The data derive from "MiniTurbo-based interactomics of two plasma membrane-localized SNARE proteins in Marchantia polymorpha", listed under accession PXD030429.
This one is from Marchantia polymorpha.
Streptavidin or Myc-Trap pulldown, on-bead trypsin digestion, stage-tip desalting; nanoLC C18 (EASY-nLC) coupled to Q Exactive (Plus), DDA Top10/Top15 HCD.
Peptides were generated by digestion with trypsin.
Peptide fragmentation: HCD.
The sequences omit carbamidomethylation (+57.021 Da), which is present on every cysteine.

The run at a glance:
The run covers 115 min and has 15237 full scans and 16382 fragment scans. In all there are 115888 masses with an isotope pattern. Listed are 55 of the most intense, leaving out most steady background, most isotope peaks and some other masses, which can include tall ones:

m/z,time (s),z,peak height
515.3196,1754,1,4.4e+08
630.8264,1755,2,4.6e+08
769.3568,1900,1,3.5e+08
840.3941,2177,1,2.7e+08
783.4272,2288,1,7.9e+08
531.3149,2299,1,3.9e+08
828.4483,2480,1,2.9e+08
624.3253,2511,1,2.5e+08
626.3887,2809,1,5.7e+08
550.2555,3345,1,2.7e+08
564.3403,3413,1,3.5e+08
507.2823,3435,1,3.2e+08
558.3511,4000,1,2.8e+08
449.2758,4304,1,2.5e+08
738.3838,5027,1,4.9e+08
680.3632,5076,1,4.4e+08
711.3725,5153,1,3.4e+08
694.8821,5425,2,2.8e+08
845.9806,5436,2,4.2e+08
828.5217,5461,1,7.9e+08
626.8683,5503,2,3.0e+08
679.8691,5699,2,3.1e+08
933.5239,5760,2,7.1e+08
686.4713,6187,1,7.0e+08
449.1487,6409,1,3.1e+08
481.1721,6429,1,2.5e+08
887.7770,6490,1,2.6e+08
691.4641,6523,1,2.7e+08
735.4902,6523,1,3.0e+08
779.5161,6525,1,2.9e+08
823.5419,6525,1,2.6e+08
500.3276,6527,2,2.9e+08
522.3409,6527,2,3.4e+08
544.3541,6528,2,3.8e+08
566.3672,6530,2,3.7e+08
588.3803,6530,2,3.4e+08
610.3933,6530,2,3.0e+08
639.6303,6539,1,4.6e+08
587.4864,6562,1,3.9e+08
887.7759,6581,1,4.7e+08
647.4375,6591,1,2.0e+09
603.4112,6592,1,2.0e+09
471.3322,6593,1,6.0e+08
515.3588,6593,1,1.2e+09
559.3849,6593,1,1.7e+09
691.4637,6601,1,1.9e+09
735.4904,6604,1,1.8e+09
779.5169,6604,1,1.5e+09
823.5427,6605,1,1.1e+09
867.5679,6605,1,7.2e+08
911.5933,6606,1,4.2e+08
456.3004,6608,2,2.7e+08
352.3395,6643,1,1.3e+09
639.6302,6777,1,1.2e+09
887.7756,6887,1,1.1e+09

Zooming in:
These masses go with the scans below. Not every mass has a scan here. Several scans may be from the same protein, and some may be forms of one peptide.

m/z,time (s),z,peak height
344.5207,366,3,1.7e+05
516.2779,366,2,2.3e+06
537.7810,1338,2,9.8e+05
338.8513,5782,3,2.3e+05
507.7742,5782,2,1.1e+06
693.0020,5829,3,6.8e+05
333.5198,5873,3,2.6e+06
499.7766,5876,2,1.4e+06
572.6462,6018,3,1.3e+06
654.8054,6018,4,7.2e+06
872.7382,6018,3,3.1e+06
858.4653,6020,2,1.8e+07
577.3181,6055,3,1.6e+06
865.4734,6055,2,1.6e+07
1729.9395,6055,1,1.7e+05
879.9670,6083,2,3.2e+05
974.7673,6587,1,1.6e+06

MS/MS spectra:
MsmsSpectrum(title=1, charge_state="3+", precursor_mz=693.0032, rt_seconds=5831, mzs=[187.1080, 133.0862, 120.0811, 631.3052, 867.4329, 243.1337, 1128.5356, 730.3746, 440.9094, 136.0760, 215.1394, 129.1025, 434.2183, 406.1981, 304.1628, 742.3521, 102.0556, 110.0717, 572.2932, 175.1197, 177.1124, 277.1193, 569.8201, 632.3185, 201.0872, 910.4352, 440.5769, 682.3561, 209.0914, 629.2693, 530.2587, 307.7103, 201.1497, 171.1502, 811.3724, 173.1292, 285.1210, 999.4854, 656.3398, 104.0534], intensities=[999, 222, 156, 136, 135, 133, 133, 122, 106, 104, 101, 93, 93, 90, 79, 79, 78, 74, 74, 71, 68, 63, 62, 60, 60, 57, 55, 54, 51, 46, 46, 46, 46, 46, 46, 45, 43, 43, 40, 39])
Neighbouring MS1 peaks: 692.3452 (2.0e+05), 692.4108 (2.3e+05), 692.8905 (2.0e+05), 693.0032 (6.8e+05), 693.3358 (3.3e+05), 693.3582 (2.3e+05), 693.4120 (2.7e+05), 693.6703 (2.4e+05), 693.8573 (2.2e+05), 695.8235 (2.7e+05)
Annotation:
y2+ +PA 187.1080
b5+ 629.2693
b6+ +L 742.3521
b9+ +SVA 999.4854
b10+ +E 1128.5356
b7-H2O+ 811.3724
b8-H2O+ 910.4352
int(AE) 201.0872
int(IT) 215.1394
int(EI) 243.1337
int(FE) 277.1193
Imm-E 102.0556
Imm-H 110.0717
Imm-F 120.0811
Imm-Y 136.0760
First choice: AYHEQLSVAEITNSAFEPA [fairly confident, 90%]

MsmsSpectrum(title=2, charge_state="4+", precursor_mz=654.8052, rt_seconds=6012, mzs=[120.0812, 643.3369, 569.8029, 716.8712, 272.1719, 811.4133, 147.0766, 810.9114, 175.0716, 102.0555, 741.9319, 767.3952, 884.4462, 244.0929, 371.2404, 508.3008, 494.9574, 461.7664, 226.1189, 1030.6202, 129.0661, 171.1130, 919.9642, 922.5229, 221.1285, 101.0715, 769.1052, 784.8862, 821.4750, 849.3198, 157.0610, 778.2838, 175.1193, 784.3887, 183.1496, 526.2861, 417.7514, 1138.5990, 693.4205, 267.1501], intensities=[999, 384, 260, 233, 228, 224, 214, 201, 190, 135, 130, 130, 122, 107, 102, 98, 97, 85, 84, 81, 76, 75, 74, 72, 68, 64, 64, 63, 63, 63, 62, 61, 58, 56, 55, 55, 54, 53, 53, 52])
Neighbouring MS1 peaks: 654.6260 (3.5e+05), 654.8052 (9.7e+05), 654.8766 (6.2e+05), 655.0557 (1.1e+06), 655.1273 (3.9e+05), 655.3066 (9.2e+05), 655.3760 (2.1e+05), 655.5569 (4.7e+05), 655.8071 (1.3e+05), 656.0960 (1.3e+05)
Annotation:
y1+ +R 175.1193
y2+ +P 272.1719
y3+ +V 371.2404
y4+ +H 508.3008
y6+ +GK 693.4205
y8+ +GA 821.4750
y9+ +T 922.5229
y9++ 461.7664
y10++ +E 526.2861
y11+ +S 1138.5990
y11++ 569.8029
y12++ +F 643.3369
y13++ +F 716.8712
y14++ +T 767.3952
y15++ +S 810.9114
y16++ +F 884.4462
y17++ +A 919.9642
b2+ +SS 175.0716
b8+ 778.2838
b9+ +A 849.3198
b2-H2O+ 157.0610
b3-H2O+ 244.0929
a2+ 147.0766
int(GA) 129.0661
Imm-Q 101.0715
Imm-E 102.0555
Imm-F 120.0812
y15++ isotope 811.4133
First choice: SSSSGDQEAFSTFFSETGAGKHVPR [confident, 99%]

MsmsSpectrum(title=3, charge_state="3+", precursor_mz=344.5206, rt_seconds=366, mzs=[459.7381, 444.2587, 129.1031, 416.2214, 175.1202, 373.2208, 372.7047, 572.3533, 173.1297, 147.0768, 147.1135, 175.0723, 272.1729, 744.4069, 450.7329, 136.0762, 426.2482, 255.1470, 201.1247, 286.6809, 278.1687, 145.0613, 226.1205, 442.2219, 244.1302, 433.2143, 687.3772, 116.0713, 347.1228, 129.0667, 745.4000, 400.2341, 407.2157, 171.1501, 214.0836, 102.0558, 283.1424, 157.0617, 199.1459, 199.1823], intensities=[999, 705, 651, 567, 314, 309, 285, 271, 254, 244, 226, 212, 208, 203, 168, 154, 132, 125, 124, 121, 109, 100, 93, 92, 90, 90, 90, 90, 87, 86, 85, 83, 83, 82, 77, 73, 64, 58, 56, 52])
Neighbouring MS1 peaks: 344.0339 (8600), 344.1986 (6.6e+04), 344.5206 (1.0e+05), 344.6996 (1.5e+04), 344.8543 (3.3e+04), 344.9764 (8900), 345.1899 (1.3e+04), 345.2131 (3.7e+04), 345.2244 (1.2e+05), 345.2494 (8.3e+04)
Annotation:
y1+ +R 175.1202
y2+ +P 272.1729
y3+ +T 373.2208
y4+ +A 444.2587
y5+ +K 572.3533
y5++ 286.6809
y6+ +D 687.3772
y7+ +G 744.4069
y7++ 372.7047
y8++ +S 416.2214
y9++ +S 459.7381
b2+ +IS 201.1247
y2-NH3+ 255.1470
y4-H2O+ 426.2482
y5-NH3++ 278.1687
y8-H2O++ 407.2157
y9-H2O++ 450.7329
a2+ 173.1297
int(SG) 145.0613
int(SS-CO) 147.0768
int(SS-H2O) 157.0617
int(SS) 175.0723
int(DK) 244.1302
int(SSGD) 347.1228
First choice: ISSGDKATPR [confident, 99%]

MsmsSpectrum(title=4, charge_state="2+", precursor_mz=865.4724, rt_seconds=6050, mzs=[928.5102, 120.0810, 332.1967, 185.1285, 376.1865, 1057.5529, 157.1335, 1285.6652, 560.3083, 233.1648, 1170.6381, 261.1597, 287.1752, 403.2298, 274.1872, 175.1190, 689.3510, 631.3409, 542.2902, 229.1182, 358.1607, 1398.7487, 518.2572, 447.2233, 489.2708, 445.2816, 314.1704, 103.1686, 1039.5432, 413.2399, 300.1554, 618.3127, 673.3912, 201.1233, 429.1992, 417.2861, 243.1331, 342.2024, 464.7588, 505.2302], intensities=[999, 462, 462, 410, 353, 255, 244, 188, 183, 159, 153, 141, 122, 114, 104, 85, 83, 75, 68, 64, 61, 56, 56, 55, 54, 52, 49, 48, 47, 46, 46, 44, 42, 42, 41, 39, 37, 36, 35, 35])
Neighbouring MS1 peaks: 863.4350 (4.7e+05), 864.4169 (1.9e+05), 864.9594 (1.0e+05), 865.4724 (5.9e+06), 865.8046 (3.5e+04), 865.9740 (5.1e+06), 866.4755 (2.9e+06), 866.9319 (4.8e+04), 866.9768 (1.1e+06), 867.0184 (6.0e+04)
Annotation:
y1+ +R 175.1190
y2+ +V 274.1872
y3+ +E 403.2298
y4+ +D 518.2572
y5+ +I 631.3409
y8+ +PTV 928.5102
y8++ 464.7588
y9+ +E 1057.5529
y10+ +L 1170.6381
y11+ +D 1285.6652
y12+ +L 1398.7487
b2+ +AI 185.1285
b3+ +F 332.1967
b4+ +L 445.2816
b5+ +D 560.3083
b6+ +L 673.3912
y9-H2O+ 1039.5432
a2+ 157.1335
a4+ 417.2861
int(TV) 201.1233
int(LD) 229.1182
int(IF-CO) 233.1648
int(LE) 243.1331
int(IF) 261.1597
int(LDL) 342.2024
int(DLE) 358.1607
int(FLD) 376.1865
int(IFLD) 489.2708
Imm-F 120.0810
First choice: AIFLDLEPTVIDEVR [confident, 99%]

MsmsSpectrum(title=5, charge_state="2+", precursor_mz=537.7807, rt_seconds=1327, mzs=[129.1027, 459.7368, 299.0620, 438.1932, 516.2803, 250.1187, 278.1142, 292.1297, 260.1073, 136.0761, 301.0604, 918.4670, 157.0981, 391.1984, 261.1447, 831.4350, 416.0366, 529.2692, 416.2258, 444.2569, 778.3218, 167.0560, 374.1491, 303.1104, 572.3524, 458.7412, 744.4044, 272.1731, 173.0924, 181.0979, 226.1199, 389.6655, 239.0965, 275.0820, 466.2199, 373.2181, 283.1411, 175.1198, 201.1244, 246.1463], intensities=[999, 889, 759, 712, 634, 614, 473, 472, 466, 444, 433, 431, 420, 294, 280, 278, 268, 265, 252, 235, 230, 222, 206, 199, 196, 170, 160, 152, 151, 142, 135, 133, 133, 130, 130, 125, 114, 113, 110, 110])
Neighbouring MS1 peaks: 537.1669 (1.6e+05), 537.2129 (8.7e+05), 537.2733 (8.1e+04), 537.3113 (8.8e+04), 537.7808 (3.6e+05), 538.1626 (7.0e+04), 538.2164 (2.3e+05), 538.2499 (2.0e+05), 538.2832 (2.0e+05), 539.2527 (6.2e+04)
Relative to scan 3, the neutral mass is about 43.01 Da heavier. Shared peaks include that scan's y1+, y2+, y3+, y4+, y5+, y7+, y8++ and y9++.
Annotation:
y1+ +R 175.1198
y2+ +P 272.1731
y3+ +T 373.2181
y4+ +A 444.2569
y5+ +K 572.3524
y7+ +GD 744.4044
y8+ +S 831.4350
y8++ 416.2258
y9+ +S 918.4670
y9++ 459.7368
b1+ +[+43.0058]-I 157.0981
b2-H2O+ 226.1199
a1+ 129.1027
p-NH3++ 529.2692
First choice: [+43.0058]-ISSGDKATPR [fairly confident, 90%]

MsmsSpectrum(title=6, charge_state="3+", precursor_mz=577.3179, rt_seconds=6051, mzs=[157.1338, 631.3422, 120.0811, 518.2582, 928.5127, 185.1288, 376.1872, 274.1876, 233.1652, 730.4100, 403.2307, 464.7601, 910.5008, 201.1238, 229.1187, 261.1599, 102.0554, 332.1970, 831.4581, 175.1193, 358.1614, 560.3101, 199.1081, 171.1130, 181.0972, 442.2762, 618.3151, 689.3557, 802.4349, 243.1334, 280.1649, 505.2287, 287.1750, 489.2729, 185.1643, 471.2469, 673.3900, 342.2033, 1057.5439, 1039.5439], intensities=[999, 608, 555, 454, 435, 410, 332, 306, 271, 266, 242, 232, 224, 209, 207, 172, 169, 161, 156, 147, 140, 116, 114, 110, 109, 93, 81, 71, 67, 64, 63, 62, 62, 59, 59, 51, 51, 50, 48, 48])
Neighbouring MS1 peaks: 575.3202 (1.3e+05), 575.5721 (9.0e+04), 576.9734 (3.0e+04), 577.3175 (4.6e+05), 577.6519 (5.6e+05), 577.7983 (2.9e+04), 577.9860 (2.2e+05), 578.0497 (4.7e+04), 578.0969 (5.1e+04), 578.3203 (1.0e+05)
Same neutral mass as scan 4, at another charge and at about the same time. The peaks in common include that scan's b6+, y1+, y2+, y3+, y4+, y5+, y8+ and y8++.
Annotation:
y1+ +R 175.1193
y2+ +V 274.1876
y3+ +E 403.2307
y4+ +D 518.2582
y5+ +I 631.3422
y6+ +V 730.4100
y7+ +T 831.4581
y8+ +P 928.5127
y8++ 464.7601
b2+ +AI 185.1288
b3+ +F 332.1970
b5+ +LD 560.3101
b6+ +L 673.3900
b7+ +E 802.4349
y8-H2O+ 910.5008
y9-H2O+ 1039.5439
a2+ 157.1338
int(PT-CO) 171.1130
int(PT-H2O) 181.0972
int(PT) 199.1081
int(TV) 201.1238
int(LD) 229.1187
int(IF-CO) 233.1652
int(LE) 243.1334
int(IF) 261.1599
int(LDL) 342.2033
int(DLE) 358.1614
int(FLD) 376.1872
int(LDLE) 471.2469
int(IFLD) 489.2729
Imm-E 102.0554
Imm-F 120.0811
First choice: AIFLDLEPTVIDEVR [confident, 99%]

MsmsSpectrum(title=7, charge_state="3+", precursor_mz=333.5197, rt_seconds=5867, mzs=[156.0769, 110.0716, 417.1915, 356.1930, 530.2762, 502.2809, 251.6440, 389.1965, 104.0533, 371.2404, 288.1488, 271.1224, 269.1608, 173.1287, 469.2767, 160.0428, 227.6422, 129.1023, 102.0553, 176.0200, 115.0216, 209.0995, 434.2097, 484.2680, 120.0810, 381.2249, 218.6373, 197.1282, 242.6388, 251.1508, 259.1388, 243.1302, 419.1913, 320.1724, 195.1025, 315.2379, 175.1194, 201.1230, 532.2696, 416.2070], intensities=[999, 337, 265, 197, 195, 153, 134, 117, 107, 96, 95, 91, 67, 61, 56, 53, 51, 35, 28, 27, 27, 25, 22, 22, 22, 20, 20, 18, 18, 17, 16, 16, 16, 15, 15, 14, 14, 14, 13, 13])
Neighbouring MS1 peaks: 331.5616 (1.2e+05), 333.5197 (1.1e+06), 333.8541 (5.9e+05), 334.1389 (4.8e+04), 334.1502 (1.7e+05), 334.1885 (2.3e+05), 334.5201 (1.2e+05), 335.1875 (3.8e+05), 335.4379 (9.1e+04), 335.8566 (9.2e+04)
Annotation:
y1+ +H 156.0769
y2+ +I 269.1608
y3+ +S 356.1930
y4+ +I 469.2767
b2+ +MR 288.1488
b3+ +E 417.1915
b3++ 209.0995
b4+ +I 530.2762
y2-H2O+ 251.1508
b2-NH3+ 271.1224
a3+ 389.1965
a4+ 502.2809
int(IS-CO) 173.1287
int(IS) 201.1230
Imm-E 102.0553
Imm-M 104.0533
Imm-H 110.0716
First choice: MREIISIH [confident, 99%]

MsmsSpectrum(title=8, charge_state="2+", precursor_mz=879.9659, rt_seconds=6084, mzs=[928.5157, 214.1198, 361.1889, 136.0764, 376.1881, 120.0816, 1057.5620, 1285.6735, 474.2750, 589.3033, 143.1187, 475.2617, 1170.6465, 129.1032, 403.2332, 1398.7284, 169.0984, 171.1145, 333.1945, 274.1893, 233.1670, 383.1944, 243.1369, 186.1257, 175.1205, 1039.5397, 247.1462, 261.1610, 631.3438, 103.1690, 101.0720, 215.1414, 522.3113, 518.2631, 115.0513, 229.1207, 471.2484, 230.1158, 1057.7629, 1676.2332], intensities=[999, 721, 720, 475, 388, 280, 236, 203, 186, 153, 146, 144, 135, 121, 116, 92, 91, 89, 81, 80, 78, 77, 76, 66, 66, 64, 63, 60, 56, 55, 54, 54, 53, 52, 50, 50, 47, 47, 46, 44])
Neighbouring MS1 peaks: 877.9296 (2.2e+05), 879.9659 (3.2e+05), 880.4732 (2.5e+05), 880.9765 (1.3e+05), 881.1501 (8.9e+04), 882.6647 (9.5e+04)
Annotation:
y1+ +R 175.1205
y2+ +V 274.1893
y3+ +E 403.2332
y4+ +D 518.2631
y5+ +I 631.3438
y8+ +PTV 928.5157
y9+ +E 1057.5620
y10+ +L 1170.6465
y11+ +D 1285.6735
b1+ +[+43.0058]-A 115.0513
b2+ +V 214.1198
b3+ +F 361.1889
b4+ +L 474.2750
b5+ +D 589.3033
a2+ 186.1257
a3+ 333.1945
int(LE-CO) 215.1414
int(LD) 229.1207
int(FL-CO) 233.1670
int(LE) 243.1369
int(VF) 247.1462
int(FL) 261.1610
int(FLD) 376.1881
int(LDLE) 471.2484
int(VFLD) 475.2617
Imm-F 120.0816
First choice: [+43.0058]-AVFLDLEPTVIDEVR [fairly confident, 90%]

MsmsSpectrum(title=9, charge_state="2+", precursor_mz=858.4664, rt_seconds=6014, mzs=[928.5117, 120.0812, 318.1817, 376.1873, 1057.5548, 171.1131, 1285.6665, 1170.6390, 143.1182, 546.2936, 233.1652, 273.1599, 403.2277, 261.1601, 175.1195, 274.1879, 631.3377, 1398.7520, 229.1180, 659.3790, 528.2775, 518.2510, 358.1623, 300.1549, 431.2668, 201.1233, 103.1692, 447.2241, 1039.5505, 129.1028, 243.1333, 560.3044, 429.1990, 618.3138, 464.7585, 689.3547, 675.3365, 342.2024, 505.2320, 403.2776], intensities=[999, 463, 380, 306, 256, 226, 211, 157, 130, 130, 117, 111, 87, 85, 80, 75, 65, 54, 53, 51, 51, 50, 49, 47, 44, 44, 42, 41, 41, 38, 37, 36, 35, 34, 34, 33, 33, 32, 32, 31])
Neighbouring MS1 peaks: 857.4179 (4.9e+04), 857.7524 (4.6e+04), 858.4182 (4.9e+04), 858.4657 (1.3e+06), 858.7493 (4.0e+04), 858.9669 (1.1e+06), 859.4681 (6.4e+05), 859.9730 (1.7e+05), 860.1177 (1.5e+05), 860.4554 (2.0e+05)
Against scan 8, the neutral mass is about 43.00 Da lighter. The peaks in common include scan 8's y1+, y2+, y3+, y5+, y8+, y9+, y10+ and y11+. Shifted by that mass: that scan's b3+ to 318.1817, b4+ to 431.2668, b5+ to 546.2936.
Annotation:
y1+ +R 175.1195
y2+ +V 274.1879
y3+ +E 403.2277
y5+ +ID 631.3377
y8+ +PTV 928.5117
y8++ 464.7585
y9+ +E 1057.5548
y10+ +L 1170.6390
y11+ +D 1285.6665
y12+ +L 1398.7520
b2+ +AV 171.1131
b3+ +F 318.1817
b4+ +L 431.2668
b5+ +D 546.2936
b6+ +L 659.3790
y9-H2O+ 1039.5505
b5-H2O+ 528.2775
a2+ 143.1182
int(TV) 201.1233
int(LD) 229.1180
int(FL-CO) 233.1652
int(LE) 243.1333
int(FL) 261.1601
int(LDL) 342.2024
int(DLE) 358.1623
int(FLD) 376.1873
Imm-F 120.0812
First choice: AVFLDLEPTVIDEVR [confident, 99%]

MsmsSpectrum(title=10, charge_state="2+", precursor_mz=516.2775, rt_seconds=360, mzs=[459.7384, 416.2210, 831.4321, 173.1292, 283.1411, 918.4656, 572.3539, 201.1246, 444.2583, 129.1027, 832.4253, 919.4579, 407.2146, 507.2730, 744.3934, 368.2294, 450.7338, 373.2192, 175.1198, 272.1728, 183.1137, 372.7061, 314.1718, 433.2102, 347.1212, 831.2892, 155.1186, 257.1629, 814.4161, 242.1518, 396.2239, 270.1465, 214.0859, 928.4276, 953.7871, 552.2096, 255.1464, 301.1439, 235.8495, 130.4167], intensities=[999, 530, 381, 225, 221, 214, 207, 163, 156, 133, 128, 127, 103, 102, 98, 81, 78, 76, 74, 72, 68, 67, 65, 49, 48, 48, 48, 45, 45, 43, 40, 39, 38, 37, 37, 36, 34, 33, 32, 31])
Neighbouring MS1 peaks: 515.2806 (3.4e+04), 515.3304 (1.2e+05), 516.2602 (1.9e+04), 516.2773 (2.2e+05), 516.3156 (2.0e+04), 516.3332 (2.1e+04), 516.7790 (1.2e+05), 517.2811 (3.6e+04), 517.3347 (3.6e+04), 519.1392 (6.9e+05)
Same neutral mass as scan 3, in a different charge state and at about the same time. Shared peaks include scan 3's y2+, y3+, y4+, y5+, y7+, y7++, y8++ and y9++.
Annotation:
y1+ +R 175.1198
y2+ +P 272.1728
y3+ +T 373.2192
y4+ +A 444.2583
y5+ +K 572.3539
y7+ +GD 744.3934
y7++ 372.7061
y8+ +S 831.4321
y8++ 416.2210
y9+ +S 918.4656
y9++ 459.7384
b2+ +IS 201.1246
y2-NH3+ 255.1464
y8-NH3+ 814.4161
y8-H2O++ 407.2146
y9-H2O++ 450.7338
b2-H2O+ 183.1137
b3-H2O+ 270.1465
a2+ 173.1292
p-H2O++ 507.2730
int(SSGD) 347.1212
First choice: ISSGDKATPR [confident, 99%]

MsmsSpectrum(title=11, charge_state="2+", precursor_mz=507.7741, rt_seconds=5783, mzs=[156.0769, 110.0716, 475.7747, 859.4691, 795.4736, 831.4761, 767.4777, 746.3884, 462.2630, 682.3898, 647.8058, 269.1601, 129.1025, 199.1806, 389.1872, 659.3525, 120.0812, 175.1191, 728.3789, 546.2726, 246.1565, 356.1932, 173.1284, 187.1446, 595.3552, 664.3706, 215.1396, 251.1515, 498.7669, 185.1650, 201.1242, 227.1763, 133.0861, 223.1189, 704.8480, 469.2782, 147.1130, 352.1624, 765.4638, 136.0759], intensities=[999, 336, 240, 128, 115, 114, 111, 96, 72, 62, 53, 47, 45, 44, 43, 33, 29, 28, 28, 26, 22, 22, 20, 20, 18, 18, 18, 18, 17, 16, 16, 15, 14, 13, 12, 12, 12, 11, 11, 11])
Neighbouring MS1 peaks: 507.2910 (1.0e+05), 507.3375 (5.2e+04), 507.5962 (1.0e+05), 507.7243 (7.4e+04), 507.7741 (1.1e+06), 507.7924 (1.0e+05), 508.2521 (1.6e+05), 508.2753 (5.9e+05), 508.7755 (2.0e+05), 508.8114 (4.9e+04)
Against scan 7, this peptide measures about 16.00 Da heavier. Recurring here: that scan's y1+, y2+, y3+ and y4+. Shifted by that mass: that scan's b4+ to 546.2726.
Annotation:
y1+ +H 156.0769
y2+ +I 269.1601
y3+ +S 356.1932
y4+ +I 469.2782
b4+ 546.2726
b5+ +I 659.3525
b6+ +S 746.3884
b7+ +I 859.4691
y2-H2O+ 251.1515
b5-CH4SO+ 595.3552
b6-CH4SO+ 682.3898
b6-H2O+ 728.3789
b7-CH4SO+ 795.4736
a7+ 831.4761
p-CH4SO++ 475.7747
p-H2O++ 498.7669
int(IS-CO) 173.1284
int(II-CO) 199.1806
int(IS) 201.1242
int(II) 227.1763
Imm-H 110.0716
First choice: M[+15.9949]REIISIH [confident, 98%]

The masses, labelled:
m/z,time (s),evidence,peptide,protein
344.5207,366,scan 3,ISSGDKATPR,Tubulin alpha chain (A0A2R6WJR0)
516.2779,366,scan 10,ISSGDKATPR,Tubulin alpha chain (A0A2R6WJR0)
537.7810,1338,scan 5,[+43.0058]-ISSGDKATPR,Tubulin alpha chain (A0A2R6WJR0)
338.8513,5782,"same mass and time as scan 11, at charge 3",M[+15.9949]REIISIH,Tubulin alpha chain (A0A2R6WJR0)
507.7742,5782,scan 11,M[+15.9949]REIISIH,Tubulin alpha chain (A0A2R6WJR0)
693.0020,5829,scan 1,AYHEQLSVAEITNSAFEPA,a variant or close relative of Tubulin alpha chain (A0A2R6WJR0)
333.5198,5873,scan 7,MREIISIH,Tubulin alpha chain (A0A2R6WJR0)
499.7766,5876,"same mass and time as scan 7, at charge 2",MREIISIH,Tubulin alpha chain (A0A2R6WJR0)
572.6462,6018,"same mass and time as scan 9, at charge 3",AVFLDLEPTVIDEVR,a variant or close relative of Tubulin alpha chain (A0A2R6WJR0)
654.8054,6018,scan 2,SSSSGDQEAFSTFFSETGAGKHVPR,Tubulin alpha chain (A0A2R6WJR0)
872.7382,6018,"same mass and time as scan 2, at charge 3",SSSSGDQEAFSTFFSETGAGKHVPR,Tubulin alpha chain (A0A2R6WJR0)
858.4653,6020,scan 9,AVFLDLEPTVIDEVR,a variant or close relative of Tubulin alpha chain (A0A2R6WJR0)
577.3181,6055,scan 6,AIFLDLEPTVIDEVR,a variant or close relative of Tubulin alpha chain (A0A2R6WJR0)
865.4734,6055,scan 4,AIFLDLEPTVIDEVR,a variant or close relative of Tubulin alpha chain (A0A2R6WJR0)
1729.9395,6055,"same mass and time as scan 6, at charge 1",AIFLDLEPTVIDEVR,a variant or close relative of Tubulin alpha chain (A0A2R6WJR0)
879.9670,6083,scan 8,[+43.0058]-AVFLDLEPTVIDEVR,a variant or close relative of Tubulin alpha chain (A0A2R6WJR0)
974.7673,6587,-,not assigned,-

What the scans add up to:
- Scans 1, 2, 3, 4, 5, 6, 7, 8, 9, 10 and 11: 6 peptides of Tubulin alpha chain (MARPO_0083s0058, A0A2R6WJR0) or of its close relatives.